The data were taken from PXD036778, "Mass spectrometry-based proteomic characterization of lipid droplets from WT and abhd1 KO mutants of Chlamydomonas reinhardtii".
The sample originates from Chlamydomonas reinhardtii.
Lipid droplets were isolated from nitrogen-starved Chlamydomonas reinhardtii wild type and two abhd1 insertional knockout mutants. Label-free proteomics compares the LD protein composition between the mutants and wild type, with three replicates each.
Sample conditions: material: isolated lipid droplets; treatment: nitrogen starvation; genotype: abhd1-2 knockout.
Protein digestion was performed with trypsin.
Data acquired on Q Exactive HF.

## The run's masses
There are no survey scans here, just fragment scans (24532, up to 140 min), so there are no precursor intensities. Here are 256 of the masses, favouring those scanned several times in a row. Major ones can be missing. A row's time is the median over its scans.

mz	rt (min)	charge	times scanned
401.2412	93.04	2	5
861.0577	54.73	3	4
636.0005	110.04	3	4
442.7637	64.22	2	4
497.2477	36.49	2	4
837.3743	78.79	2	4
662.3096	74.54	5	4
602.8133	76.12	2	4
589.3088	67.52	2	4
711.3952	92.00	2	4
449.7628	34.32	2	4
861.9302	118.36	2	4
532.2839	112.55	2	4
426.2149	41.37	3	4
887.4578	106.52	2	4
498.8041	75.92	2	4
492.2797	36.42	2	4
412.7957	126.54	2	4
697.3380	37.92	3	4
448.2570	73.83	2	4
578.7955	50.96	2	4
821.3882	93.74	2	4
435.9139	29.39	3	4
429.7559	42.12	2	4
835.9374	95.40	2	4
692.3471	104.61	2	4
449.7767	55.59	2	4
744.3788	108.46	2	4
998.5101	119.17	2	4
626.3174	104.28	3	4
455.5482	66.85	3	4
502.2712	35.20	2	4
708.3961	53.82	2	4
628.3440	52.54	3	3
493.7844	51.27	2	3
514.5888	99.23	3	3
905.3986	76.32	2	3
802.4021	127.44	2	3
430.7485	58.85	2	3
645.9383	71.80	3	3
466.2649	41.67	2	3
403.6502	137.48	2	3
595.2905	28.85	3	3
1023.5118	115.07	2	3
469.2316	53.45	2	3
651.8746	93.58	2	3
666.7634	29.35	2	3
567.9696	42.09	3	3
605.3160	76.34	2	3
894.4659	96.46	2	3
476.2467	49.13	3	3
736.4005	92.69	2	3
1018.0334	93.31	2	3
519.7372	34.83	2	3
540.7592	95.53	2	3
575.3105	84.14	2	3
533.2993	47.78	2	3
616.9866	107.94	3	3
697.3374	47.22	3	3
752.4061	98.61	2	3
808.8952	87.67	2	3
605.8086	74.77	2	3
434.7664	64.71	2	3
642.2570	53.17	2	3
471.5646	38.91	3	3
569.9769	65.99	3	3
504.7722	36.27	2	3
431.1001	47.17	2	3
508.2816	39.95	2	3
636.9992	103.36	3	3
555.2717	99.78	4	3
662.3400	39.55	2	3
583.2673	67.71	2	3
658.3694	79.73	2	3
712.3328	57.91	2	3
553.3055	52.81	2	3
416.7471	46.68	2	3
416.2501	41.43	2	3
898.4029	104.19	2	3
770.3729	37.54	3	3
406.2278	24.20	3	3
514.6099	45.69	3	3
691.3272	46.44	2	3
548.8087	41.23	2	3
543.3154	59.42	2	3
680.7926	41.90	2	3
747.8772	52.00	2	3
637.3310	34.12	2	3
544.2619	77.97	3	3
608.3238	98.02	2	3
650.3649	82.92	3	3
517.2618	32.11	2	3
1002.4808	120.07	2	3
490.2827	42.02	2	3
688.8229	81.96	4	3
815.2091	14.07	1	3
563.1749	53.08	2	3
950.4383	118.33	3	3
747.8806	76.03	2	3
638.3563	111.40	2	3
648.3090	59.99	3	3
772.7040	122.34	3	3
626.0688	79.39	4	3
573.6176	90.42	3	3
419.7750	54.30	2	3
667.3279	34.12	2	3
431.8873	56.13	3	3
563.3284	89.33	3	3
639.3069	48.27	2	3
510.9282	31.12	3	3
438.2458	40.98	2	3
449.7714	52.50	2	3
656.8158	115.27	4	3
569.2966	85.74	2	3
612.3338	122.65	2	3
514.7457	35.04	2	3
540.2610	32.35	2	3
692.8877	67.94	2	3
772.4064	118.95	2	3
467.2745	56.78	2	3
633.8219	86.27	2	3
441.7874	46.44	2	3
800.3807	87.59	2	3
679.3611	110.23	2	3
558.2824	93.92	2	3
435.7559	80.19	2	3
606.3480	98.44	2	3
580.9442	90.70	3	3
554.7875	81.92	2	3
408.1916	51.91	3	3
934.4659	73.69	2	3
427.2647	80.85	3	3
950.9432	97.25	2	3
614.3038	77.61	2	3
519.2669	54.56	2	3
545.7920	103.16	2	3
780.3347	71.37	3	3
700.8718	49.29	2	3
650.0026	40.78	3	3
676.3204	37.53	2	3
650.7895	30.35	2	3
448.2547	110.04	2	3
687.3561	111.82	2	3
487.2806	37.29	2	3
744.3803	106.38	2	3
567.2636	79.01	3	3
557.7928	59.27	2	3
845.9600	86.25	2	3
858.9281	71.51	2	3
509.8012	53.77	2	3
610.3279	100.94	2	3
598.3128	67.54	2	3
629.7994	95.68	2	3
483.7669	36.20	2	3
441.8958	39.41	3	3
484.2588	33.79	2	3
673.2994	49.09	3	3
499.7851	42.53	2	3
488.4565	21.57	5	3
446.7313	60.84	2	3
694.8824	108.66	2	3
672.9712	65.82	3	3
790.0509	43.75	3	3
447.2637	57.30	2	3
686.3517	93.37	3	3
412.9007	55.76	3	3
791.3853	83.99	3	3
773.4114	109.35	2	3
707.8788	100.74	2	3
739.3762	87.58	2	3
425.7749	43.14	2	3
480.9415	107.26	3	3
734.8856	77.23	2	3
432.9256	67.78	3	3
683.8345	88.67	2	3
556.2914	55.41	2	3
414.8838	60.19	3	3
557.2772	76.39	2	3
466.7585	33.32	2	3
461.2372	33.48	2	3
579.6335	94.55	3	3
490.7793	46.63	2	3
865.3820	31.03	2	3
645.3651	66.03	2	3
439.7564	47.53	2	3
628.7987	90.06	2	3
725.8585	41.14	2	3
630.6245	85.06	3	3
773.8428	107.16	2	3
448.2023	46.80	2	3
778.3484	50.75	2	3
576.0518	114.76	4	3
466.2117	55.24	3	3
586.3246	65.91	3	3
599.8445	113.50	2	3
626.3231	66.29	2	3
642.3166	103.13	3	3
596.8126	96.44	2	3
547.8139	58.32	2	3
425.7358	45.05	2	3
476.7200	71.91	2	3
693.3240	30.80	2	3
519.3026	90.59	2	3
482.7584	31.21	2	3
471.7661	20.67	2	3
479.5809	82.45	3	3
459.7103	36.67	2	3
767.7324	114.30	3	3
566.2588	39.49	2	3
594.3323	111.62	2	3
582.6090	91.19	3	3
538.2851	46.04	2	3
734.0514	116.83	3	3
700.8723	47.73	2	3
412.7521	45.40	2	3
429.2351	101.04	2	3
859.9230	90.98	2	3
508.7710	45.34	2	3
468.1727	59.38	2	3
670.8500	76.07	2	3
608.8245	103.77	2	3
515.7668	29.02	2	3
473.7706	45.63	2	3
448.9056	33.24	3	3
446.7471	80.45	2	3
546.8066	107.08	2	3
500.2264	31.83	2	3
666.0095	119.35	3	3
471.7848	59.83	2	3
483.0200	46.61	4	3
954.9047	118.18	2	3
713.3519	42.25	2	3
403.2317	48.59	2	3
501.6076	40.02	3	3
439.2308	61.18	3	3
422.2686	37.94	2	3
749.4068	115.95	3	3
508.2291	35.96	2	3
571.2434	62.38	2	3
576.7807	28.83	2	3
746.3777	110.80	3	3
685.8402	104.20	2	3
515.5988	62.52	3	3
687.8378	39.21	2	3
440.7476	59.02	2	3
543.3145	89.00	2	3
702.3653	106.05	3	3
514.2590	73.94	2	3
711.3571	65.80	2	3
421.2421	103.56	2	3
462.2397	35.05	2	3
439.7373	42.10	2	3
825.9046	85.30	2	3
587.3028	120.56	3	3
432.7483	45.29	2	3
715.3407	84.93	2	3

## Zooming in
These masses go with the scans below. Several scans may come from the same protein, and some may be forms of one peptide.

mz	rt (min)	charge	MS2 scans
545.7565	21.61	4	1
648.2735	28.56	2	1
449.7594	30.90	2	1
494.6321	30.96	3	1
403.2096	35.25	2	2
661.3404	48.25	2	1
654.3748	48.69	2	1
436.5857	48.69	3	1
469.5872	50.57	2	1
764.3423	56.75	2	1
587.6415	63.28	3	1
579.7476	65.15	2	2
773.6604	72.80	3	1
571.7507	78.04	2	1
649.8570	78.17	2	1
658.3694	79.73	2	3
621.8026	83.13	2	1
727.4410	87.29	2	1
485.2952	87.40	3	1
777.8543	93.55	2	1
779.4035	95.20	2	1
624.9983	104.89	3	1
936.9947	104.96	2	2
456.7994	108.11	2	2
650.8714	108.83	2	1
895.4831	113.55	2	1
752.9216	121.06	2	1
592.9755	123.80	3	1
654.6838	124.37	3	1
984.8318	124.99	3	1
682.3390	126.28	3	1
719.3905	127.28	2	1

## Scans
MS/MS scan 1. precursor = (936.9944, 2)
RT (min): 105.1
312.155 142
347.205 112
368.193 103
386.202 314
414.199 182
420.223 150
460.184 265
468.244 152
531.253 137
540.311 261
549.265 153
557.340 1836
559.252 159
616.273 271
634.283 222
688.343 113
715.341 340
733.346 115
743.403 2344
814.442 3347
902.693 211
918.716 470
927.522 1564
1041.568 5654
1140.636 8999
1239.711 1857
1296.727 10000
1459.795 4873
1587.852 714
Call: GVEGAYGVVNLAGEPIATR
Estimated confidence: confident
Could also be: nothing close
Annotated peaks:
312.155 142 none
347.205 112 y3
368.193 103 none
386.202 314 a5
414.199 182 b5
420.223 150 none
460.184 265 none
468.244 152 none
531.253 137 none
540.311 261 y5-17
549.265 153 none
557.340 1836 y5
559.252 159 b6-18
616.273 271 b7-18
634.283 222 b7
688.343 113 none
715.341 340 b8-18
733.346 115 b8
743.403 2344 y7
814.442 3347 y8
902.693 211 none
918.716 470 none
927.522 1564 y9
1041.568 5654 y10
1140.636 8999 y11
1239.711 1857 y12
1296.727 10000 y13
1459.795 4873 y14
1587.852 714 y16

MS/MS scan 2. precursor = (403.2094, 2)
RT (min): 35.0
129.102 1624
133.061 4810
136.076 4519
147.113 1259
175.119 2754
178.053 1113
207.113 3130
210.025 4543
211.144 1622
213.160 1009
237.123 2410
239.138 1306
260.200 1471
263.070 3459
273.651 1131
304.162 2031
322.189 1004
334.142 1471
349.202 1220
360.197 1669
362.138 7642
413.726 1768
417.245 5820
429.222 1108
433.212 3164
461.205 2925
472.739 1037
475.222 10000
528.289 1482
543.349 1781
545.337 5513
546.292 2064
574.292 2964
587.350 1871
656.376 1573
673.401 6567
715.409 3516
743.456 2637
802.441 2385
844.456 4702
Call: IVM[Oxidation]DVVN
Estimated confidence: confident
Could also be: nothing close
Annotated peaks:
129.102 1624 none
133.061 4810 y1
136.076 4519 none
147.113 1259 none
175.119 2754 none
178.053 1113 none
207.113 3130 none
210.025 4543 none
211.144 1622 none
213.160 1009 b2
237.123 2410 none
239.138 1306 none
260.200 1471 none
263.070 3459 none
273.651 1131 none
304.162 2031 none
322.189 1004 none
334.142 1471 none
349.202 1220 none
360.197 1669 b3
362.138 7642 none
413.726 1768 none
417.245 5820 none
429.222 1108 none
433.212 3164 none
461.205 2925 none
472.739 1037 none
475.222 10000 b4
528.289 1482 none
543.349 1781 none
545.337 5513 none
546.292 2064 none
574.292 2964 b5
587.350 1871 none
656.376 1573 none
673.401 6567 none
715.409 3516 none
743.456 2637 none
802.441 2385 none
844.456 4702 none

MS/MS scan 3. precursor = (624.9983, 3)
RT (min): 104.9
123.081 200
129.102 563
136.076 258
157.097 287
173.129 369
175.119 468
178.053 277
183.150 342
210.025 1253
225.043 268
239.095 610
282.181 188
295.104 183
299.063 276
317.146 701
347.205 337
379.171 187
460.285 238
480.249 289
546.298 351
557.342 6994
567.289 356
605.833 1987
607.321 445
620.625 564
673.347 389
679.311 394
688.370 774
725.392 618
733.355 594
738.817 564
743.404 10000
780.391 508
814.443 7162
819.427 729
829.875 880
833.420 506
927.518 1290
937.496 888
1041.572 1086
Same neutral mass as scan 1, at another charge and at about the same time. The peaks in common include that scan's b8, y3, y5, y7, y8, y9 and y10.
Call: GVEGAYGVVNLAGEPIATR
Estimated confidence: confident
Could also be: nothing close
Annotated peaks:
123.081 200 none
129.102 563 a2
136.076 258 Y immonium
157.097 287 b2
173.129 369 none
175.119 468 y1
178.053 277 none
183.150 342 none
210.025 1253 none
225.043 268 none
239.095 610 none
282.181 188 internal-PIA
295.104 183 none
299.063 276 none
317.146 701 none
347.205 337 y3
379.171 187 none
460.285 238 y4
480.249 289 none
546.298 351 none
557.342 6994 y5
567.289 356 none
605.833 1987 none
607.321 445 none
620.625 564 none
673.347 389 none
679.311 394 none
688.370 774 none
725.392 618 y7-18
733.355 594 b8
738.817 564 none
743.404 10000 y7
780.391 508 none
814.443 7162 y8
819.427 729 none
829.875 880 none
833.420 506 none
927.518 1290 y9
937.496 888 none
1041.572 1086 y10

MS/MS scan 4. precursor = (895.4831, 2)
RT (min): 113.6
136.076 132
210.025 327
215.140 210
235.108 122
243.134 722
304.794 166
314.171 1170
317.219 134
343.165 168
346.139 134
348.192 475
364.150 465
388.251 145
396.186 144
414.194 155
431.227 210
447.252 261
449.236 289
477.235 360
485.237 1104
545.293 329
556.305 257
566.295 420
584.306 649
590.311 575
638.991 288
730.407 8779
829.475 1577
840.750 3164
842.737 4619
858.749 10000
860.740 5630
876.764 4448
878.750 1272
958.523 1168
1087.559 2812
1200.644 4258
Call: LEAYLLEEVPSGTAAVK
Estimated confidence: confident
Could also be: nothing close
Annotated peaks:
136.076 132 Y immonium
210.025 327 none
215.140 210 a2
235.108 122 none
243.134 722 b2
304.794 166 none
314.171 1170 b3
317.219 134 y3
343.165 168 none
346.139 134 internal-EAY-18
348.192 475 internal-AYL
364.150 465 internal-EAY
388.251 145 y4
396.186 144 none
414.194 155 internal-PSGTA
431.227 210 none
447.252 261 none
449.236 289 a4
477.235 360 b4
485.237 1104 internal-PSGTAA
545.293 329 none
556.305 257 none
566.295 420 none
584.306 649 none
590.311 575 b5
638.991 288 none
730.407 8779 y8
829.475 1577 y9
840.750 3164 none
842.737 4619 none
858.749 10000 none
860.740 5630 none
876.764 4448 none
878.750 1272 none
958.523 1168 y10
1087.559 2812 y11
1200.644 4258 y12

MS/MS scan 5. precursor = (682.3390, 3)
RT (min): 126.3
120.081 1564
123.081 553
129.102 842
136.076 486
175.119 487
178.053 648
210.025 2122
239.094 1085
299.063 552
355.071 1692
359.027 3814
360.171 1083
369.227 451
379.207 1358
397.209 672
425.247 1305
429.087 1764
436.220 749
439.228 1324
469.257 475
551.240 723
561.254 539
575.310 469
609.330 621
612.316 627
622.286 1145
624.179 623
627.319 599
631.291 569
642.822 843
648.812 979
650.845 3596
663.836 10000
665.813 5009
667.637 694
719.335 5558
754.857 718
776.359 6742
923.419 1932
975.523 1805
Call: SKLSYPGLEFFGPADW[Dioxidation]AK
Estimated confidence: possible
Could also be: nothing close
Annotated peaks:
120.081 1564 F immonium
123.081 553 none
129.102 842 y1-18
136.076 486 Y immonium
175.119 487 none
178.053 648 none
210.025 2122 none
239.094 1085 none
299.063 552 none
355.071 1692 none
359.027 3814 none
360.171 1083 y6^2
369.227 451 none
379.207 1358 none
397.209 672 internal-PGLE
425.247 1305 none
429.087 1764 none
436.220 749 y3
439.228 1324 none
469.257 475 none
551.240 723 y4
561.254 539 none
575.310 469 none
609.330 621 none
612.316 627 none
622.286 1145 y5
624.179 623 none
627.319 599 none
631.291 569 none
642.822 843 none
648.812 979 none
650.845 3596 none
663.836 10000 b12^2
665.813 5009 none
667.637 694 none
719.335 5558 y6
754.857 718 none
776.359 6742 y7
923.419 1932 y8
975.523 1805 b9

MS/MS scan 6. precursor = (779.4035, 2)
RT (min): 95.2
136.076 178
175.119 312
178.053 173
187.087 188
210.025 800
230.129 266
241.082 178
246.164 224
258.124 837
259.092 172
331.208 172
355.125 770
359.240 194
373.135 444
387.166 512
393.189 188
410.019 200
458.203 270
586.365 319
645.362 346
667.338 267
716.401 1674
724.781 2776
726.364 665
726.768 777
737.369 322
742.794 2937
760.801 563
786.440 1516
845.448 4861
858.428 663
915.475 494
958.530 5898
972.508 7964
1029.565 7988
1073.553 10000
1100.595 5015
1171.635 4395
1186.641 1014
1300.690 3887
Call: AWEAAALEAQSVGVR
Estimated confidence: confident
Could also be: nothing close
Annotated peaks:
136.076 178 none
175.119 312 y1
178.053 173 none
187.087 188 none
210.025 800 none
230.129 266 a2
241.082 178 none
246.164 224 none
258.124 837 b2
259.092 172 none
331.208 172 y3
355.125 770 none
359.240 194 none
373.135 444 none
387.166 512 b3
393.189 188 none
410.019 200 none
458.203 270 b4
586.365 319 none
645.362 346 y6
667.338 267 none
716.401 1674 y7
724.781 2776 none
726.364 665 none
726.768 777 none
737.369 322 none
742.794 2937 none
760.801 563 none
786.440 1516 none
845.448 4861 y8
858.428 663 none
915.475 494 none
958.530 5898 y9
972.508 7964 none
1029.565 7988 y10
1073.553 10000 none
1100.595 5015 y11
1171.635 4395 y12
1186.641 1014 none
1300.690 3887 y13
Further peaks fit a co-eluting peptide: EENLTGEAEQVLAR, charge 2, m/z 779.89; its peaks: b2 (259.092), y3 (359.240), b3 (373.135), y5 (586.365), y7 (786.440), y9 (972.508), y10 (1073.553), y11 (1186.641)

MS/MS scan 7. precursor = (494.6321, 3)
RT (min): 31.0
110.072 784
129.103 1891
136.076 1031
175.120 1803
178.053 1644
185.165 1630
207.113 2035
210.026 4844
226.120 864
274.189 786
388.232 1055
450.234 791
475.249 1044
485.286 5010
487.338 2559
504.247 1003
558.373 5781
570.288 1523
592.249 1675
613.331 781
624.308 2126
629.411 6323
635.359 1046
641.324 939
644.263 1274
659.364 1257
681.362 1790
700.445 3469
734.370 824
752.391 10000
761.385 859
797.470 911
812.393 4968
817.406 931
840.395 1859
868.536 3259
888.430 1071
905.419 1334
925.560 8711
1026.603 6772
Call: LVDKTGPAAAAALRK
Estimated confidence: confident
Could also be: nothing close
Annotated peaks:
110.072 784 none
129.103 1891 y1-18
136.076 1031 none
175.120 1803 none
178.053 1644 none
185.165 1630 a2
207.113 2035 none
210.026 4844 none
226.120 864 internal-GPA
274.189 786 none
388.232 1055 none
450.234 791 none
475.249 1044 none
485.286 5010 none
487.338 2559 y4
504.247 1003 none
558.373 5781 y5
570.288 1523 none
592.249 1675 none
613.331 781 none
624.308 2126 none
629.411 6323 y6
635.359 1046 y13^2
641.324 939 none
644.263 1274 none
659.364 1257 none
681.362 1790 none
700.445 3469 y7
734.370 824 none
752.391 10000 none
761.385 859 none
797.470 911 none
812.393 4968 none
817.406 931 none
840.395 1859 none
868.536 3259 y9
888.430 1071 none
905.419 1334 none
925.560 8711 y10
1026.603 6772 y11

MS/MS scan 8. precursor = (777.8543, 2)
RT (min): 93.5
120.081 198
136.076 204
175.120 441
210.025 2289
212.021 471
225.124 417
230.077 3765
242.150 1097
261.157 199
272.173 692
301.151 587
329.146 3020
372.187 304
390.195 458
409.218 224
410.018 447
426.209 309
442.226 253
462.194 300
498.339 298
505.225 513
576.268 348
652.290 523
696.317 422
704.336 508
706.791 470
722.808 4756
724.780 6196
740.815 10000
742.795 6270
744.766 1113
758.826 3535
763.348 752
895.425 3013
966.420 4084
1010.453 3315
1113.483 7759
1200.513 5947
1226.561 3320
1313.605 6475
Call: DNVLFGEQFDENK
Estimated confidence: confident
Could also be: nothing close
Annotated peaks:
120.081 198 F immonium
136.076 204 none
175.120 441 none
210.025 2289 none
212.021 471 none
225.124 417 none
230.077 3765 b2
242.150 1097 none
261.157 199 y2
272.173 692 none
301.151 587 a3
329.146 3020 b3
372.187 304 y3-18
390.195 458 y3
409.218 224 none
410.018 447 none
426.209 309 none
442.226 253 b4
462.194 300 internal-FGEQ
498.339 298 none
505.225 513 y4
576.268 348 none
652.290 523 y5
696.317 422 none
704.336 508 none
706.791 470 none
722.808 4756 none
724.780 6196 none
740.815 10000 none
742.795 6270 none
744.766 1113 none
758.826 3535 none
763.348 752 none
895.425 3013 none
966.420 4084 y8
1010.453 3315 none
1113.483 7759 y9
1200.513 5947 none
1226.561 3320 y10
1313.605 6475 none

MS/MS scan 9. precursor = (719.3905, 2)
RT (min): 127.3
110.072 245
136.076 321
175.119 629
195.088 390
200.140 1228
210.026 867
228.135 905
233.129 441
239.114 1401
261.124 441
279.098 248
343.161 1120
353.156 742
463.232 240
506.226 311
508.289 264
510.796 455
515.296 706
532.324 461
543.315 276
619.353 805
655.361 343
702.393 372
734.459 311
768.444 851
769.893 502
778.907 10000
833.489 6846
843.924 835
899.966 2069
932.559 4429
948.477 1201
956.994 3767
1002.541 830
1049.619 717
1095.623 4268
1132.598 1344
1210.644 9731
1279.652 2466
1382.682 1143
Call: NIDYVLTSPFLR
Estimated confidence: confident
Could also be: nothing close
Annotated peaks:
110.072 245 none
136.076 321 Y immonium
175.119 629 y1
195.088 390 none
200.140 1228 a2
210.026 867 none
228.135 905 b2
233.129 441 none
239.114 1401 none
261.124 441 none
279.098 248 internal-DY
343.161 1120 b3
353.156 742 none
463.232 240 none
506.226 311 b4
508.289 264 none
510.796 455 none
515.296 706 y4-17
532.324 461 y4
543.315 276 none
619.353 805 y5
655.361 343 none
702.393 372 y6-18
734.459 311 none
768.444 851 none
769.893 502 none
778.907 10000 none
833.489 6846 y7
843.924 835 none
899.966 2069 none
932.559 4429 y8
948.477 1201 none
956.994 3767 none
1002.541 830 none
1049.619 717 none
1095.623 4268 y9
1132.598 1344 none
1210.644 9731 y10
1279.652 2466 none
1382.682 1143 none

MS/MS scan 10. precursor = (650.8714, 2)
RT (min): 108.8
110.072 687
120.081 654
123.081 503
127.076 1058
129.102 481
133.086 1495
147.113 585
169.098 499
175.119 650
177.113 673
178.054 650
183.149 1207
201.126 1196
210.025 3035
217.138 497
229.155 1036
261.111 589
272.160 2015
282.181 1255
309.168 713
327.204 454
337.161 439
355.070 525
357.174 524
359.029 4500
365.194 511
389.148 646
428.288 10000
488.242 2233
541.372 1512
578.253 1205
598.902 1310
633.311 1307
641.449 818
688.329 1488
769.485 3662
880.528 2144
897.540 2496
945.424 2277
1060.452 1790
Call: SAIMQEVLPAIK with an M+1 precursor
Estimated confidence: confident
Could also be: nothing close
Annotated peaks:
110.072 687 none
120.081 654 none
123.081 503 none
127.076 1058 none
129.102 481 y1-18
133.086 1495 none
147.113 585 y1
169.098 499 none
175.119 650 none
177.113 673 none
178.054 650 none
183.149 1207 none
201.126 1196 none
210.025 3035 none
217.138 497 none
229.155 1036 none
261.111 589 none
272.160 2015 b3
282.181 1255 internal-LPA
309.168 713 none
327.204 454 none
337.161 439 none
355.070 525 none
357.174 524 internal-QEV
359.029 4500 none
365.194 511 none
389.148 646 internal-MQE
428.288 10000 y4
488.242 2233 none
541.372 1512 y5
578.253 1205 none
598.902 1310 none
633.311 1307 none
641.449 818 none
688.329 1488 none
769.485 3662 y7
880.528 2144 none
897.540 2496 y8
945.424 2277 none
1060.452 1790 none

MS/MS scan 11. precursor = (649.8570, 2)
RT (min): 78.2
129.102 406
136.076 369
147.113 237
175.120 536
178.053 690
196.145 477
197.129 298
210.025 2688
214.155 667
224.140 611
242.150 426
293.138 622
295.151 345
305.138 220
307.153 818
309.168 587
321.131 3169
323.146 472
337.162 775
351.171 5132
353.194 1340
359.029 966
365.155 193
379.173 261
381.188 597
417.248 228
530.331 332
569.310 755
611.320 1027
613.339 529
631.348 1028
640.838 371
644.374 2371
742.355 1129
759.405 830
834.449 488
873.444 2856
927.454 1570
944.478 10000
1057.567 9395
Call: QLIANDNLLER
Estimated confidence: confident
Could also be: nothing close
Annotated peaks:
129.102 406 none
136.076 369 none
147.113 237 none
175.120 536 y1
178.053 690 none
196.145 477 none
197.129 298 none
210.025 2688 none
214.155 667 a2
224.140 611 b2-18
242.150 426 b2
293.138 622 none
295.151 345 none
305.138 220 none
307.153 818 none
309.168 587 none
321.131 3169 none
323.146 472 none
337.162 775 none
351.171 5132 none
353.194 1340 none
359.029 966 none
365.155 193 none
379.173 261 none
381.188 597 none
417.248 228 y3
530.331 332 y4
569.310 755 none
611.320 1027 none
613.339 529 none
631.348 1028 none
640.838 371 none
644.374 2371 y5
742.355 1129 none
759.405 830 y6
834.449 488 none
873.444 2856 y7
927.454 1570 y8-17
944.478 10000 y8
1057.567 9395 y9

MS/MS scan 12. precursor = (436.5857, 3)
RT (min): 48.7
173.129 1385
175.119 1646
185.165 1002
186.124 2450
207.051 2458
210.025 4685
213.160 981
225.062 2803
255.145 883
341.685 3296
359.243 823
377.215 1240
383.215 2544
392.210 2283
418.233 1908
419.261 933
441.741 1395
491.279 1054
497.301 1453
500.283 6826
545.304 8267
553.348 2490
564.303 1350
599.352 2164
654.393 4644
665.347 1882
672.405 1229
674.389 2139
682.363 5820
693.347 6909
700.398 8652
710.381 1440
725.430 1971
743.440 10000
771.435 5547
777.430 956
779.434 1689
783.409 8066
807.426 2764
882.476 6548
Call: NVLVVTHGEALR
Estimated confidence: confident
Could also be: nothing close
Annotated peaks:
173.129 1385 none
175.119 1646 y1
185.165 1002 none
186.124 2450 a2
207.051 2458 none
210.025 4685 none
213.160 981 none
225.062 2803 none
255.145 883 none
341.685 3296 y6^2
359.243 823 y3
377.215 1240 none
383.215 2544 none
392.210 2283 y7^2
418.233 1908 none
419.261 933 none
441.741 1395 y8^2
491.279 1054 y9^2
497.301 1453 none
500.283 6826 none
545.304 8267 y5
553.348 2490 none
564.303 1350 none
599.352 2164 none
654.393 4644 none
665.347 1882 none
672.405 1229 none
674.389 2139 none
682.363 5820 y6
693.347 6909 none
700.398 8652 none
710.381 1440 none
725.430 1971 none
743.440 10000 none
771.435 5547 none
777.430 956 none
779.434 1689 none
783.409 8066 y7
807.426 2764 none
882.476 6548 y8

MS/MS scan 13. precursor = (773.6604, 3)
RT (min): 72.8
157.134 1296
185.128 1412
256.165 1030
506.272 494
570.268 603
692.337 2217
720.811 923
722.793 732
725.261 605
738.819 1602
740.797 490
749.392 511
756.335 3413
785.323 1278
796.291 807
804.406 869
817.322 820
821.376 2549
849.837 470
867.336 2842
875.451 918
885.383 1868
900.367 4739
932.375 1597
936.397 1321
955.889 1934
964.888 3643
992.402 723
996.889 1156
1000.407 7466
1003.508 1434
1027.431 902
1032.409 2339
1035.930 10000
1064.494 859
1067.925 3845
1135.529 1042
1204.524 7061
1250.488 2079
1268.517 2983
Call: ALAAETEVEDGPNDEGEM[Oxidation]FTR + a sodium ion in place of a proton (+21.982 Da) (site open)
Estimated confidence: probable
Could also be: nothing close
Annotated peaks:
157.134 1296 a2
185.128 1412 b2
256.165 1030 b3
506.272 494 y4-64
570.268 603 y4
692.337 2217 y6-64
720.811 923 none
722.793 732 none
725.261 605 none
738.819 1602 none
740.797 490 none
749.392 511 none
756.335 3413 y6
785.323 1278 y14-64^2
796.291 807 none
804.406 869 none
817.322 820 y14^2
821.376 2549 y7-64
849.837 470 none
867.336 2842 none
875.451 918 none
885.383 1868 y7
900.367 4739 y16-64^2
932.375 1597 y16^2
936.397 1321 none
955.889 1934 none
964.888 3643 y17-64^2
992.402 723 none
996.889 1156 y17^2
1000.407 7466 y8
1003.508 1434 none
1027.431 902 none
1032.409 2339 y18^2
1035.930 10000 y19-64^2
1064.494 859 none
1067.925 3845 y19^2
1135.529 1042 none
1204.524 7061 y11-64
1250.488 2079 none
1268.517 2983 y11

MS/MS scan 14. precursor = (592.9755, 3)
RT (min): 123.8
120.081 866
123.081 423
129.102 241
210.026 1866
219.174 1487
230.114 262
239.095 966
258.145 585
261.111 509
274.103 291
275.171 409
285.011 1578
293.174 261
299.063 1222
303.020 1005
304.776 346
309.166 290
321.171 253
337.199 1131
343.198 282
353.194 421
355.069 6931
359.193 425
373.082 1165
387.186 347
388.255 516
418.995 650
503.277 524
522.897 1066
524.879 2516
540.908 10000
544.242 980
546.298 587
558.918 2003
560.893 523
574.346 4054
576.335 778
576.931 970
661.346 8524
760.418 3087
Call: ADQSAAIVNFVASDIQK
Estimated confidence: probable
Could also be: nothing close
Annotated peaks:
120.081 866 F immonium
123.081 423 none
129.102 241 y1-18
210.026 1866 none
219.174 1487 none
230.114 262 internal-SAA
239.095 966 none
258.145 585 y2-17
261.111 509 none
274.103 291 internal-ASD
275.171 409 y2
285.011 1578 none
293.174 261 none
299.063 1222 none
303.020 1005 none
304.776 346 none
309.166 290 none
321.171 253 none
337.199 1131 none
343.198 282 internal-SAAI
353.194 421 none
355.069 6931 none
359.193 425 none
373.082 1165 none
387.186 347 internal-ASDI
388.255 516 y3
418.995 650 none
503.277 524 y4
522.897 1066 none
524.879 2516 none
540.908 10000 none
544.242 980 b6
546.298 587 none
558.918 2003 none
560.893 523 none
574.346 4054 none
576.335 778 none
576.931 970 none
661.346 8524 y6
760.418 3087 y7

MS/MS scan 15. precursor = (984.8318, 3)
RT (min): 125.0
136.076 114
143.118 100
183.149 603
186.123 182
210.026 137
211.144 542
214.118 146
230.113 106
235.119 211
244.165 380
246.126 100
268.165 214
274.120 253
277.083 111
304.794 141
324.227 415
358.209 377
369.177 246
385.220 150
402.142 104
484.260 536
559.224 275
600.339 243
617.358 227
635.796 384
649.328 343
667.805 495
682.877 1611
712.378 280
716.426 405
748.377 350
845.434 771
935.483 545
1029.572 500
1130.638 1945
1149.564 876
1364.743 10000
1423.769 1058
Call: AVPILC[Carbamidomethyl]LDEATAAM[Oxidation]DPHTEAIVQQTIK with an M+1 precursor
Estimated confidence: probable
Could also be: nothing close
Annotated peaks:
136.076 114 none
143.118 100 a2
183.149 603 internal-PI-28
186.123 182 none
210.026 137 none
211.144 542 internal-PI
214.118 146 none
230.113 106 internal-QT
235.119 211 internal-PH
244.165 380 none
246.126 100 internal-LC[Carbamidomethyl]-28
268.165 214 b3
274.120 253 internal-LC[Carbamidomethyl]
277.083 111 none
304.794 141 none
324.227 415 internal-PIL
358.209 377 none
369.177 246 none
385.220 150 none
402.142 104 none
484.260 536 internal-PILC[Carbamidomethyl]
559.224 275 none
600.339 243 y5-17
617.358 227 y5
635.796 384 none
649.328 343 internal-PHTEAI
667.805 495 none
682.877 1611 y12^2
712.378 280 none
716.426 405 y6
748.377 350 none
845.434 771 none
935.483 545 none
1029.572 500 none
1130.638 1945 y10
1149.564 876 y21^2
1364.743 10000 y12
1423.769 1058 none

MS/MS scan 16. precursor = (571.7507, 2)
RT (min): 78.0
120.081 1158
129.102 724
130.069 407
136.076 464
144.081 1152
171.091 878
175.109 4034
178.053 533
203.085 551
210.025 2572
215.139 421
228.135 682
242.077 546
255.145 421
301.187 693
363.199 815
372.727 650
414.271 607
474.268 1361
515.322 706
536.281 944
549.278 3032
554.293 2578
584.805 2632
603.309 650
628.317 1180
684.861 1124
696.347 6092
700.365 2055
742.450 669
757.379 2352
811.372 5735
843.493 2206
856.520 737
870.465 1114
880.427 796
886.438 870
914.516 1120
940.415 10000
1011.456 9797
Call: MAEDFWSTR
Estimated confidence: confident
Could also be: nothing close
Annotated peaks:
120.081 1158 F immonium
129.102 724 none
130.069 407 none
136.076 464 none
144.081 1152 none
171.091 878 none
175.109 4034 none
178.053 533 none
203.085 551 b2
210.025 2572 none
215.139 421 none
228.135 682 none
242.077 546 none
255.145 421 none
301.187 693 none
363.199 815 y3
372.727 650 none
414.271 607 none
474.268 1361 none
515.322 706 none
536.281 944 none
549.278 3032 y4
554.293 2578 none
584.805 2632 none
603.309 650 none
628.317 1180 none
684.861 1124 none
696.347 6092 y5
700.365 2055 none
742.450 669 none
757.379 2352 none
811.372 5735 y6
843.493 2206 none
856.520 737 none
870.465 1114 none
880.427 796 none
886.438 870 none
914.516 1120 none
940.415 10000 y7
1011.456 9797 y8

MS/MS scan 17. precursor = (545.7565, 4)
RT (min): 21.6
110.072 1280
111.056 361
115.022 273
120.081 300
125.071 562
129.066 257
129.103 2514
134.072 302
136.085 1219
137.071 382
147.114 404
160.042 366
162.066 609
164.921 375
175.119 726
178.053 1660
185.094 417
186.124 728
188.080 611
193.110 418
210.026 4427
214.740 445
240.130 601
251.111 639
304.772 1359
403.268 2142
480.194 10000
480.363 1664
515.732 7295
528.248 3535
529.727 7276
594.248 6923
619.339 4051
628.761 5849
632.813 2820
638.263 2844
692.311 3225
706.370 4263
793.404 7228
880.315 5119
Call: [Acetyl]-AHAHHTM[Oxidation]DVESLSSSEGKAK
Estimated confidence: probable
Could also be: nothing close
Annotated peaks:
110.072 1280 H immonium
111.056 361 none
115.022 273 none
120.081 300 none
125.071 562 none
129.066 257 none
129.103 2514 y1-18
134.072 302 none
136.085 1219 none
137.071 382 none
147.114 404 y1
160.042 366 none
162.066 609 none
164.921 375 none
175.119 726 none
178.053 1660 none
185.094 417 none
186.124 728 internal-GK
188.080 611 none
193.110 418 none
210.026 4427 none
214.740 445 none
240.130 601 none
251.111 639 b2
304.772 1359 none
403.268 2142 y4
480.194 10000 b8^2
480.363 1664 none
515.732 7295 none
528.248 3535 none
529.727 7276 b9^2
594.248 6923 b10^2
619.339 4051 y6
628.761 5849 b11-18^2
632.813 2820 none
638.263 2844 none
692.311 3225 none
706.370 4263 y7
793.404 7228 y8
880.315 5119 none

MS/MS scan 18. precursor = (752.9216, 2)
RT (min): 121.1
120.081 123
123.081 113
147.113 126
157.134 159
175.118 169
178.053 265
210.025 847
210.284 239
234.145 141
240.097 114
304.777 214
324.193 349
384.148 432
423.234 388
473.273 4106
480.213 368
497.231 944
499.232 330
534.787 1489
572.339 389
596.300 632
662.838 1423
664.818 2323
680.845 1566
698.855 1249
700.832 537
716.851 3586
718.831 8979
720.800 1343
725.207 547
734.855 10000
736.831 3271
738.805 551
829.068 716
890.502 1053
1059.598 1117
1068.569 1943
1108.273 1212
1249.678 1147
Call: [Gln->pyro-Glu]-QIVLPDGNIVPAASK
Estimated confidence: probable
Could also be: nothing close
Annotated peaks:
120.081 123 none
123.081 113 none
147.113 126 y1
157.134 159 none
175.118 169 none
178.053 265 none
210.025 847 none
210.284 239 none
234.145 141 y2
240.097 114 none
304.777 214 none
324.193 349 b3
384.148 432 none
423.234 388 none
473.273 4106 y5
480.213 368 none
497.231 944 none
499.232 330 none
534.787 1489 y11^2
572.339 389 y6
596.300 632 none
662.838 1423 none
664.818 2323 none
680.845 1566 none
698.855 1249 none
700.832 537 none
716.851 3586 none
718.831 8979 none
720.800 1343 none
725.207 547 none
734.855 10000 none
736.831 3271 none
738.805 551 none
829.068 716 none
890.502 1053 none
1059.598 1117 none
1068.569 1943 y11
1108.273 1212 none
1249.678 1147 none

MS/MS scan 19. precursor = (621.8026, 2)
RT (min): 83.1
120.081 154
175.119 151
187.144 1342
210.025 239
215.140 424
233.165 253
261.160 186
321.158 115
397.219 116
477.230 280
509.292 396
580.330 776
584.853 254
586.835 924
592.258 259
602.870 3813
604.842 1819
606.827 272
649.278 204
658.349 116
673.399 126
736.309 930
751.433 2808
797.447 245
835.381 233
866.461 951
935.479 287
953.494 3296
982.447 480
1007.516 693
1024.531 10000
Call: no reliable match

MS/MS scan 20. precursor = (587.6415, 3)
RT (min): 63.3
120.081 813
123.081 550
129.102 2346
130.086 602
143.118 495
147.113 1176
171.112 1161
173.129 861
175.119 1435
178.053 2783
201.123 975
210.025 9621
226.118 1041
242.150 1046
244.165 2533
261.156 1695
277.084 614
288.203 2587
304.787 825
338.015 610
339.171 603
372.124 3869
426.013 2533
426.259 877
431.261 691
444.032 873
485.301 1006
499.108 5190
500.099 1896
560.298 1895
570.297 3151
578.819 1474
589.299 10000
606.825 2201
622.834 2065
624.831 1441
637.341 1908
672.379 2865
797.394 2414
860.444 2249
Call: LGAVM[Oxidation]ESSDLKELQPK
Estimated confidence: probable
Could also be: nothing close
Annotated peaks:
120.081 813 none
123.081 550 none
129.102 2346 y1-18
130.086 602 y1-17
143.118 495 a2
147.113 1176 y1
171.112 1161 b2
173.129 861 none
175.119 1435 none
178.053 2783 none
201.123 975 none
210.025 9621 none
226.118 1041 none
242.150 1046 b3
244.165 2533 y2
261.156 1695 none
277.084 614 none
288.203 2587 none
304.787 825 none
338.015 610 none
339.171 603 none
372.124 3869 none
426.013 2533 none
426.259 877 none
431.261 691 none
444.032 873 none
485.301 1006 none
499.108 5190 none
500.099 1896 none
560.298 1895 none
570.297 3151 none
578.819 1474 none
589.299 10000 none
606.825 2201 none
622.834 2065 none
624.831 1441 none
637.341 1908 y11^2
672.379 2865 none
797.394 2414 none
860.444 2249 none

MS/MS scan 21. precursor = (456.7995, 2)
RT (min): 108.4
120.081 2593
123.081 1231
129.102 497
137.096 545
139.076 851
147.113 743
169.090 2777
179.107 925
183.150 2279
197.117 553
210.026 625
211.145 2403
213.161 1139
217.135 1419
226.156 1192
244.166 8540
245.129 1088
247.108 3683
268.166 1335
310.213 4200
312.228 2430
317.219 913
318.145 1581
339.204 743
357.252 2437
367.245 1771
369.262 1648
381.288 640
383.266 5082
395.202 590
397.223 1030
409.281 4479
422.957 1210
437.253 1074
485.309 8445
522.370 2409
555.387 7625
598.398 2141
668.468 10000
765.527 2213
Call: FPLVVLPK
Estimated confidence: confident
Could also be: nothing close
Annotated peaks:
120.081 2593 F immonium
123.081 1231 none
129.102 497 y1-18
137.096 545 none
139.076 851 none
147.113 743 y1
169.090 2777 none
179.107 925 none
183.150 2279 internal-PL-28
197.117 553 none
210.026 625 none
211.145 2403 internal-PL
213.161 1139 internal-LV
217.135 1419 a2
226.156 1192 y2-18
244.166 8540 y2
245.129 1088 b2
247.108 3683 none
268.166 1335 none
310.213 4200 internal-PLV
312.228 2430 internal-LVV
317.219 913 none
318.145 1581 none
339.204 743 none
357.252 2437 y3
367.245 1771 none
369.262 1648 none
381.288 640 none
383.266 5082 y7^2
395.202 590 none
397.223 1030 none
409.281 4479 internal-PLVV
422.957 1210 none
437.253 1074 none
485.309 8445 none
522.370 2409 internal-PLVVL
555.387 7625 y5
598.398 2141 none
668.468 10000 y6
765.527 2213 y7

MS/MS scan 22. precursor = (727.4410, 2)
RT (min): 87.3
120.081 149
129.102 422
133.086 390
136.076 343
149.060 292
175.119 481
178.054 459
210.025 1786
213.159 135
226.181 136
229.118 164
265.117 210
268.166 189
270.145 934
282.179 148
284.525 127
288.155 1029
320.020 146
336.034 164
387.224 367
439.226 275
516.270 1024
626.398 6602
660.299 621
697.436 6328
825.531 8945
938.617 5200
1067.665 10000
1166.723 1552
Call: SSLVEIKAPGIIAR
Estimated confidence: confident
Could also be: nothing close
Annotated peaks:
120.081 149 none
129.102 422 none
133.086 390 none
136.076 343 none
149.060 292 none
175.119 481 y1
178.054 459 none
210.025 1786 none
213.159 135 internal-LV
226.181 136 none
229.118 164 internal-VE
265.117 210 none
268.166 189 internal-PGI
270.145 934 b3-18
282.179 148 none
284.525 127 none
288.155 1029 b3
320.020 146 none
336.034 164 none
387.224 367 b4
439.226 275 none
516.270 1024 b5
626.398 6602 y6
660.299 621 none
697.436 6328 y7
825.531 8945 y8
938.617 5200 y9
1067.665 10000 y10
1166.723 1552 y11

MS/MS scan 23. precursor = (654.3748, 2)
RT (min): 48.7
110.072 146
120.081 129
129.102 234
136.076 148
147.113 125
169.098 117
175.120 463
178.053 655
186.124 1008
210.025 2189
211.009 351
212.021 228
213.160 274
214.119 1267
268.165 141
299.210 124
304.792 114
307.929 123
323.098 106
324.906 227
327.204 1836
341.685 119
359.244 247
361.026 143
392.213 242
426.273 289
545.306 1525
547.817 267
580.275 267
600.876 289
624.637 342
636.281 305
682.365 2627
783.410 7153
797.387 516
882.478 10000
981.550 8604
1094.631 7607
Same neutral mass as scan 12, in a different charge state and at about the same time. The peaks in common include scan 12's y1, y3, y5, y6, y6^2, y7, y7^2 and y8.
Call: NVLVVTHGEALR
Estimated confidence: confident
Could also be: nothing close
Annotated peaks:
110.072 146 H immonium
120.081 129 none
129.102 234 none
136.076 148 none
147.113 125 none
169.098 117 none
175.120 463 y1
178.053 655 none
186.124 1008 a2
210.025 2189 none
211.009 351 none
212.021 228 none
213.160 274 internal-VL
214.119 1267 b2
268.165 141 none
299.210 124 a3
304.792 114 none
307.929 123 none
323.098 106 none
324.906 227 none
327.204 1836 b3
341.685 119 y6^2
359.244 247 y3
361.026 143 none
392.213 242 y7^2
426.273 289 b4
545.306 1525 y5
547.817 267 y10^2
580.275 267 none
600.876 289 none
624.637 342 none
636.281 305 none
682.365 2627 y6
783.410 7153 y7
797.387 516 none
882.478 10000 y8
981.550 8604 y9
1094.631 7607 y10

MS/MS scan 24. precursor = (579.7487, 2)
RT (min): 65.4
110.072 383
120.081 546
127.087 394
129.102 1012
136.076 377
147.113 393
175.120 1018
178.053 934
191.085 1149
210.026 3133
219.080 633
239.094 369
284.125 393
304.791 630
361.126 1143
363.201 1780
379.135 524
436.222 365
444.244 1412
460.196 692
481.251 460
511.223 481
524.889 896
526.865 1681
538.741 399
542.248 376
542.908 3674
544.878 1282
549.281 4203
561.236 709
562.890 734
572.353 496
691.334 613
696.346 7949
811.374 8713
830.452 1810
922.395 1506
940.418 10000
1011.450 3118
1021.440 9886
Relative to scan 16, the neutral mass is about 16.00 Da heavier. The peaks in common include scan 16's y3, y4, y5, y6, y7 and y8. Moved by the same mass: that scan's b2 to 219.080.
Call: M[Oxidation]AEDFWSTR
Estimated confidence: confident
Could also be: nothing close
Annotated peaks:
110.072 383 none
120.081 546 F immonium
127.087 394 none
129.102 1012 none
136.076 377 none
147.113 393 none
175.120 1018 y1
178.053 934 none
191.085 1149 a2
210.026 3133 none
219.080 633 b2
239.094 369 none
284.125 393 b3-64
304.791 630 none
361.126 1143 none
363.201 1780 y3
379.135 524 none
436.222 365 none
444.244 1412 none
460.196 692 none
481.251 460 none
511.223 481 none
524.889 896 none
526.865 1681 none
538.741 399 none
542.248 376 none
542.908 3674 none
544.878 1282 none
549.281 4203 y4
561.236 709 none
562.890 734 none
572.353 496 none
691.334 613 none
696.346 7949 y5
811.374 8713 y6
830.452 1810 none
922.395 1506 y7-18
940.418 10000 y7
1011.450 3118 y8
1021.440 9886 none

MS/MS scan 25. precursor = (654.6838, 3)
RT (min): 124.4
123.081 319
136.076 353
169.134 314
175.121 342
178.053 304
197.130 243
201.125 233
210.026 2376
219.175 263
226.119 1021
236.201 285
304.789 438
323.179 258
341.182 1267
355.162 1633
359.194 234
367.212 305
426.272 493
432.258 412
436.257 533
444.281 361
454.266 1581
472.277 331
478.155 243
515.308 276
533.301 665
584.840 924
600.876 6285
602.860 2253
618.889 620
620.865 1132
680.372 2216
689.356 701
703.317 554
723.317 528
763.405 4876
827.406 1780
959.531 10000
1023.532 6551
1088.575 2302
Call: TGLSIIPQEPVM[Oxidation]FTGTVR
Estimated confidence: confident
Could also be: nothing close
Annotated peaks:
123.081 319 none
136.076 353 none
169.134 314 none
175.121 342 y1
178.053 304 none
197.130 243 none
201.125 233 none
210.026 2376 none
219.175 263 none
226.119 1021 none
236.201 285 none
304.789 438 none
323.179 258 none
341.182 1267 b4-18
355.162 1633 internal-PQE
359.194 234 b4
367.212 305 none
426.272 493 none
432.258 412 y4
436.257 533 none
444.281 361 a5
454.266 1581 b5-18
472.277 331 b5
478.155 243 none
515.308 276 none
533.301 665 y5
584.840 924 none
600.876 6285 none
602.860 2253 none
618.889 620 none
620.865 1132 none
680.372 2216 y6
689.356 701 y12^2
703.317 554 none
723.317 528 none
763.405 4876 none
827.406 1780 y7
959.531 10000 y9-64
1023.532 6551 y9
1088.575 2302 y10-64

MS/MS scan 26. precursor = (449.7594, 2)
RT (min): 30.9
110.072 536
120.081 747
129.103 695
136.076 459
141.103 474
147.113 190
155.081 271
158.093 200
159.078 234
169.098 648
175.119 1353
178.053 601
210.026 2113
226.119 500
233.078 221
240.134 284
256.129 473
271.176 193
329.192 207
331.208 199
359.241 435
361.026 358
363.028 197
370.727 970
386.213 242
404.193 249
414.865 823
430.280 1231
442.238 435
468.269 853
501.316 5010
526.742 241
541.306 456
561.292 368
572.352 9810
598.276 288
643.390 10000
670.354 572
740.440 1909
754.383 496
Call: TGPAAAAALR
Estimated confidence: confident
Could also be: nothing close
Annotated peaks:
110.072 536 none
120.081 747 none
129.103 695 none
136.076 459 none
141.103 474 internal-PA-28
147.113 190 none
155.081 271 internal-GP
158.093 200 y1-17
159.078 234 b2
169.098 648 internal-PA
175.119 1353 y1
178.053 601 none
210.026 2113 none
226.119 500 internal-GPA
233.078 221 none
240.134 284 internal-PAA
256.129 473 b3
271.176 193 y2-17
329.192 207 none
331.208 199 none
359.241 435 y3
361.026 358 none
363.028 197 none
370.727 970 y8^2
386.213 242 none
404.193 249 none
414.865 823 none
430.280 1231 y4
442.238 435 none
468.269 853 none
501.316 5010 y5
526.742 241 none
541.306 456 none
561.292 368 none
572.352 9810 y6
598.276 288 none
643.390 10000 y7
670.354 572 none
740.440 1909 y8
754.383 496 none

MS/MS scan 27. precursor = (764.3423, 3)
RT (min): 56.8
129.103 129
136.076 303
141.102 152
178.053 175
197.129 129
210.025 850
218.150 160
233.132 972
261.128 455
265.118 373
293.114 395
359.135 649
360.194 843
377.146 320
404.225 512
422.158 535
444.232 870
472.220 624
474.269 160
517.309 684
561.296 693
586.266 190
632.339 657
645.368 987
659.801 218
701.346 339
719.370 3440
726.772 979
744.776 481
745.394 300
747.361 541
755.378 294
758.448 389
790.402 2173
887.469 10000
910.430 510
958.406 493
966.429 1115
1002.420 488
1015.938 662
Call: M[Oxidation]LVDGGVEYEDGTPASASQQAK plus a sodium ion in place of a proton (+21.982 Da), site not determined
Estimated confidence: possible
Could also be: nothing close
Annotated peaks:
129.103 129 y1-18
136.076 303 Y immonium
141.102 152 none
178.053 175 none
197.129 129 b2-64
210.025 850 none
218.150 160 y2
233.132 972 a2
261.128 455 b2
265.118 373 internal-EY-28
293.114 395 internal-EY
359.135 649 none
360.194 843 b3
377.146 320 none
404.225 512 none
422.158 535 internal-EYE
444.232 870 y9^2
472.220 624 none
474.269 160 y4
517.309 684 none
561.296 693 y5
586.266 190 none
632.339 657 y6
645.368 987 none
659.801 218 none
701.346 339 y7-18
719.370 3440 y7
726.772 979 none
744.776 481 none
745.394 300 none
747.361 541 none
755.378 294 none
758.448 389 none
790.402 2173 y8
887.469 10000 y9
910.430 510 none
958.406 493 none
966.429 1115 y19^2
1002.420 488 b9
1015.938 662 y20^2

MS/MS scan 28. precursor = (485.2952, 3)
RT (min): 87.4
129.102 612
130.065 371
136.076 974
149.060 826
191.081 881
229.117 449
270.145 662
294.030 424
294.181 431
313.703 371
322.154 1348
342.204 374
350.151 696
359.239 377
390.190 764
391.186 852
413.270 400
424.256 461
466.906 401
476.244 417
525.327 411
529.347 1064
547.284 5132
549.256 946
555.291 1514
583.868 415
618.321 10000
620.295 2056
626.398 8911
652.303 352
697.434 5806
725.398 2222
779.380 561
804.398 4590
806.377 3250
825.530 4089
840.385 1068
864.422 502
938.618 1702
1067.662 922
Same neutral mass as scan 22, at another charge and at about the same time. The peaks in common include scan 22's y6, y7, y8, y9 and y10.
Call: SSLVEIKAPGIIAR
Estimated confidence: confident
Could also be: nothing close
Annotated peaks:
129.102 612 none
130.065 371 none
136.076 974 none
149.060 826 none
191.081 881 none
229.117 449 none
270.145 662 b3-18
294.030 424 none
294.181 431 none
313.703 371 y6^2
322.154 1348 none
342.204 374 internal-LVE
350.151 696 none
359.239 377 y3
390.190 764 none
391.186 852 none
413.270 400 y8^2
424.256 461 none
466.906 401 none
476.244 417 none
525.327 411 y10-18^2
529.347 1064 y5
547.284 5132 none
549.256 946 none
555.291 1514 none
583.868 415 y11^2
618.321 10000 none
620.295 2056 none
626.398 8911 y6
652.303 352 none
697.434 5806 y7
725.398 2222 none
779.380 561 none
804.398 4590 none
806.377 3250 none
825.530 4089 y8
840.385 1068 none
864.422 502 none
938.618 1702 y9
1067.662 922 y10

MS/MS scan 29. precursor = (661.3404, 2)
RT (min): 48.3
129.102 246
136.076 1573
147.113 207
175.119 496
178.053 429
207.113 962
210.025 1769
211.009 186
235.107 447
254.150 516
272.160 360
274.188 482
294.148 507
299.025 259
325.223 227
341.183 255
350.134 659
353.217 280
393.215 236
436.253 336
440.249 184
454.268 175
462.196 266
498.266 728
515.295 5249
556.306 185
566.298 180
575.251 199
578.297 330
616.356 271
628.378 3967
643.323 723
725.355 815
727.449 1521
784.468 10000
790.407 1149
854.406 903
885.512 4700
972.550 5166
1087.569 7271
Call: YADSTGVLPATAR
Estimated confidence: confident
Could also be: nothing close
Annotated peaks:
129.102 246 none
136.076 1573 Y immonium
147.113 207 none
175.119 496 y1
178.053 429 none
207.113 962 a2
210.025 1769 none
211.009 186 none
235.107 447 b2
254.150 516 none
272.160 360 none
274.188 482 none
294.148 507 none
299.025 259 none
325.223 227 none
341.183 255 internal-PATA
350.134 659 b3
353.217 280 none
393.215 236 none
436.253 336 none
440.249 184 none
454.268 175 none
462.196 266 none
498.266 728 y5-17
515.295 5249 y5
556.306 185 none
566.298 180 none
575.251 199 none
578.297 330 none
616.356 271 none
628.378 3967 y6
643.323 723 none
725.355 815 none
727.449 1521 y7
784.468 10000 y8
790.407 1149 none
854.406 903 none
885.512 4700 y9
972.550 5166 y10
1087.569 7271 y11

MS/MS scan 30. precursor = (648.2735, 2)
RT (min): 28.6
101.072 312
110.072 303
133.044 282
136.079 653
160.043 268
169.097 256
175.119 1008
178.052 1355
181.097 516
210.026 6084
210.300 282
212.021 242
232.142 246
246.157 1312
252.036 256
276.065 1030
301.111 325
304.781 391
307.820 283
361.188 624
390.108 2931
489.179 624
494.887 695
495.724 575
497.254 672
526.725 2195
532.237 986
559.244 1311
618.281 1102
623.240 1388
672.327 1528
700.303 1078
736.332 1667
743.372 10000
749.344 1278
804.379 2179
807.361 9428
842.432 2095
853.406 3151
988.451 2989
Call: C[Carbamidomethyl]DNVAIM[Oxidation]DEGR
Estimated confidence: confident
Could also be: nothing close
Annotated peaks:
101.072 312 none
110.072 303 none
133.044 282 a1
136.079 653 none
160.043 268 none
169.097 256 none
175.119 1008 y1
178.052 1355 none
181.097 516 none
210.026 6084 none
210.300 282 none
212.021 242 none
232.142 246 y2
246.157 1312 none
252.036 256 none
276.065 1030 b2
301.111 325 none
304.781 391 none
307.820 283 none
361.188 624 y3
390.108 2931 b3
489.179 624 b4
494.887 695 none
495.724 575 none
497.254 672 none
526.725 2195 none
532.237 986 none
559.244 1311 y10-18^2
618.281 1102 none
623.240 1388 y5
672.327 1528 none
700.303 1078 none
736.332 1667 y6
743.372 10000 y7-64
749.344 1278 none
804.379 2179 none
807.361 9428 y7
842.432 2095 none
853.406 3151 none
988.451 2989 none

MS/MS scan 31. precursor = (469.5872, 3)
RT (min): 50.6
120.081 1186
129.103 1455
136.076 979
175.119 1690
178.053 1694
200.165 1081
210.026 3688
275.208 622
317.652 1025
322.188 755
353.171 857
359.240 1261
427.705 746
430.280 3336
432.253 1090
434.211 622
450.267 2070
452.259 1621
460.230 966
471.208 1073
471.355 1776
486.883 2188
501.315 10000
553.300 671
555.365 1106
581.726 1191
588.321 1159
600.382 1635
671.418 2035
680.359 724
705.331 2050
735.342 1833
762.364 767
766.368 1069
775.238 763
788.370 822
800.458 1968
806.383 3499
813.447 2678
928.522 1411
Call: TPAAHGAEAVAAAIR with an M+1 precursor
Estimated confidence: probable
Could also be: nothing close
Annotated peaks:
120.081 1186 none
129.103 1455 none
136.076 979 none
175.119 1690 y1
178.053 1694 none
200.165 1081 none
210.026 3688 none
275.208 622 none
317.652 1025 none
322.188 755 none
353.171 857 none
359.240 1261 y3
427.705 746 none
430.280 3336 y4
432.253 1090 none
434.211 622 none
450.267 2070 none
452.259 1621 none
460.230 966 b5-18
471.208 1073 none
471.355 1776 none
486.883 2188 none
501.315 10000 y5
553.300 671 none
555.365 1106 none
581.726 1191 none
588.321 1159 none
600.382 1635 y6
671.418 2035 y7
680.359 724 none
705.331 2050 none
735.342 1833 b8
762.364 767 none
766.368 1069 none
775.238 763 none
788.370 822 b9-18
800.458 1968 y8
806.383 3499 b9
813.447 2678 none
928.522 1411 y10

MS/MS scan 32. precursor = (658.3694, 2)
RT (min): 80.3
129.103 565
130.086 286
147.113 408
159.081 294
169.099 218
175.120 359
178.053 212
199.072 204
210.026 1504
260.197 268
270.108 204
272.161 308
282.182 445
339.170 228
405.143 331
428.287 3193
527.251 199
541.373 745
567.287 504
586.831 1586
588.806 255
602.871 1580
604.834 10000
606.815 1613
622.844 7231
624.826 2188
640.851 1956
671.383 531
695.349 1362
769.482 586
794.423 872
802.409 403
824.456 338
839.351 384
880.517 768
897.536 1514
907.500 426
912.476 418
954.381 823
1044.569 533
Call: SAIM[Oxidation]QEVLPAIK
Estimated confidence: confident
Could also be: nothing close
Annotated peaks:
129.103 565 y1-18
130.086 286 y1-17
147.113 408 y1
159.081 294 none
169.099 218 none
175.120 359 none
178.053 212 none
199.072 204 none
210.026 1504 none
260.197 268 y2
270.108 204 none
272.161 308 b3
282.182 445 none
339.170 228 none
405.143 331 none
428.287 3193 y4
527.251 199 none
541.373 745 y5
567.287 504 none
586.831 1586 none
588.806 255 none
602.871 1580 none
604.834 10000 none
606.815 1613 none
622.844 7231 none
624.826 2188 none
640.851 1956 none
671.383 531 none
695.349 1362 none
769.482 586 y7
794.423 872 none
802.409 403 none
824.456 338 b8-64
839.351 384 none
880.517 768 y8-17
897.536 1514 y8
907.500 426 none
912.476 418 none
954.381 823 none
1044.569 533 y9

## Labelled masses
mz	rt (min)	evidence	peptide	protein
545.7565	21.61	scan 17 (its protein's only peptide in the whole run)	[Acetyl]-AHAHHTM[Oxidation]DVESLSSSEGKAK	GPR1/FUN34/yaaH family protein (A0A2K3CP19) (rests on one peptide)
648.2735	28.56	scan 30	C[Carbamidomethyl]DNVAIM[Oxidation]DEGR	ABC transporter, multidrug resistance associated protein (A0A2K3E226)
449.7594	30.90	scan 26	TGPAAAAALR	ABC transporter, multidrug resistance associated protein (A0A2K3E226)
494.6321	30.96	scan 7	LVDKTGPAAAAALRK	ABC transporter, multidrug resistance associated protein (A0A2K3E226)
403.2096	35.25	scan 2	IVM[Oxidation]DVVN	cyc1
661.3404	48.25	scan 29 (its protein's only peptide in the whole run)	YADSTGVLPATAR	Uncharacterized protein (A0A2K3DZ30) (rests on one peptide)
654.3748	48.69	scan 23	NVLVVTHGEALR	Phosphoglycerate mutase-like protein (A0A2K3DWR3)
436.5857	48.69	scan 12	NVLVVTHGEALR	Phosphoglycerate mutase-like protein (A0A2K3DWR3)
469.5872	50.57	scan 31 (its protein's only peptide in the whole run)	TPAAHGAEAVAAAIR with an M+1 precursor	Uncharacterized protein (A0A2K3DZ30) (rests on one peptide)
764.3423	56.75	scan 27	M[Oxidation]LVDGGVEYEDGTPASASQQAK, carrying a sodium ion in place of a proton (+21.982 Da) at an undetermined site (only a guess)	cyc1, if the peptide is right
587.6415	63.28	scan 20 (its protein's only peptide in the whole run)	LGAVM[Oxidation]ESSDLKELQPK	RCK N-terminal domain-containing protein (A0A2K3DU70) (rests on one peptide)
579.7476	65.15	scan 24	M[Oxidation]AEDFWSTR	ABC transporter, multidrug resistance associated protein (A0A2K3E226)
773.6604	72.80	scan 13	ALAAETEVEDGPNDEGEM[Oxidation]FTR plus a sodium ion in place of a proton (+21.982 Da), site not determined	cyc1
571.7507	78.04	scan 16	MAEDFWSTR	ABC transporter, multidrug resistance associated protein (A0A2K3E226)
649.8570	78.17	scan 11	QLIANDNLLER	Disease resistance R13L4/SHOC-2-like LRR domain-containing protein (A0A2K3DUZ3)
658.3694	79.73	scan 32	SAIM[Oxidation]QEVLPAIK	ABC transporter, multidrug resistance associated protein (A0A2K3E226)
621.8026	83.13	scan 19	not assigned	-
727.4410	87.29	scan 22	SSLVEIKAPGIIAR	atpA
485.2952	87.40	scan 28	SSLVEIKAPGIIAR	atpA
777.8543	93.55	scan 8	DNVLFGEQFDENK	ABC transporter, multidrug resistance associated protein (A0A2K3E226)
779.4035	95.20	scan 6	AWEAAALEAQSVGVR	Uncharacterized protein (A0A2K3DRU1)
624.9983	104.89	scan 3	GVEGAYGVVNLAGEPIATR	Uncharacterized protein (A0A2K3DRU1)
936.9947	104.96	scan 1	GVEGAYGVVNLAGEPIATR	Uncharacterized protein (A0A2K3DRU1)
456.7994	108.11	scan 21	FPLVVLPK	ABC transporter, multidrug resistance associated protein (A0A2K3E226)
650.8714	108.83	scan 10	SAIMQEVLPAIK with an M+1 precursor	ABC transporter, multidrug resistance associated protein (A0A2K3E226)
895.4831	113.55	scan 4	LEAYLLEEVPSGTAAVK	ABC transporter, multidrug resistance associated protein (A0A2K3E226)
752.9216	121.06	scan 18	[Gln->pyro-Glu]-QIVLPDGNIVPAASK	ABC transporter, multidrug resistance associated protein (A0A2K3E226)
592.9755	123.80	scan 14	ADQSAAIVNFVASDIQK	ABC transporter, multidrug resistance associated protein (A0A2K3E226)
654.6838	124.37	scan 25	TGLSIIPQEPVM[Oxidation]FTGTVR	ABC transporter, multidrug resistance associated protein (A0A2K3E226)
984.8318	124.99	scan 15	AVPILC[Carbamidomethyl]LDEATAAM[Oxidation]DPHTEAIVQQTIK with an M+1 precursor	ABC transporter, multidrug resistance associated protein (A0A2K3E226)
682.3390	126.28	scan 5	SKLSYPGLEFFGPADW[Dioxidation]AK (only a guess)	Uncharacterized protein (A0A2K3DRU1), if the peptide is right
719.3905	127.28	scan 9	NIDYVLTSPFLR	Phosphoglycerate mutase-like protein (A0A2K3DWR3)

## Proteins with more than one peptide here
- Scans 1, 3 and 6: 2 peptides of Uncharacterized protein (CHLRE_05g233305v5, A0A2K3DRU1). These scans cover residues 144-162 and 232-246 of its 390 residues. Scan 5 may belong here too.
- Scans 2 and 13: 2 peptides of Cytochrome c1 (cyc1, Q9FQ96). These scans cover residues 136-156 and 308-314 of its 314 residues. Scan 27 may belong here too.
- Scans 4, 7, 8, 10, 14, 15, 16, 18, 21, 24, 25, 26, 30 and 32: 12 peptides of ABC transporter, multidrug resistance associated protein (CHLRE_02g097800v5, A0A2K3E226). These scans cover residues 195-211, 280-291, 370-377, 392-408, 497-509, 606-616, 1029-1043, 1137-1154, 1217-1243 and 1295-1318 of its 1325 residues.
- Scans 9, 12 and 23: 2 peptides of Phosphoglycerate mutase-like protein (CHLRE_03g165900v5, A0A2K3DWR3). These scans cover residues 103-114 and 231-242 of its 304 residues.
- Scans 29 and 31: 2 peptides of Uncharacterized protein (CHLRE_03g205550v5, A0A2K3DZ30). These scans cover residues 382-396 and 950-962 of its 1287 residues.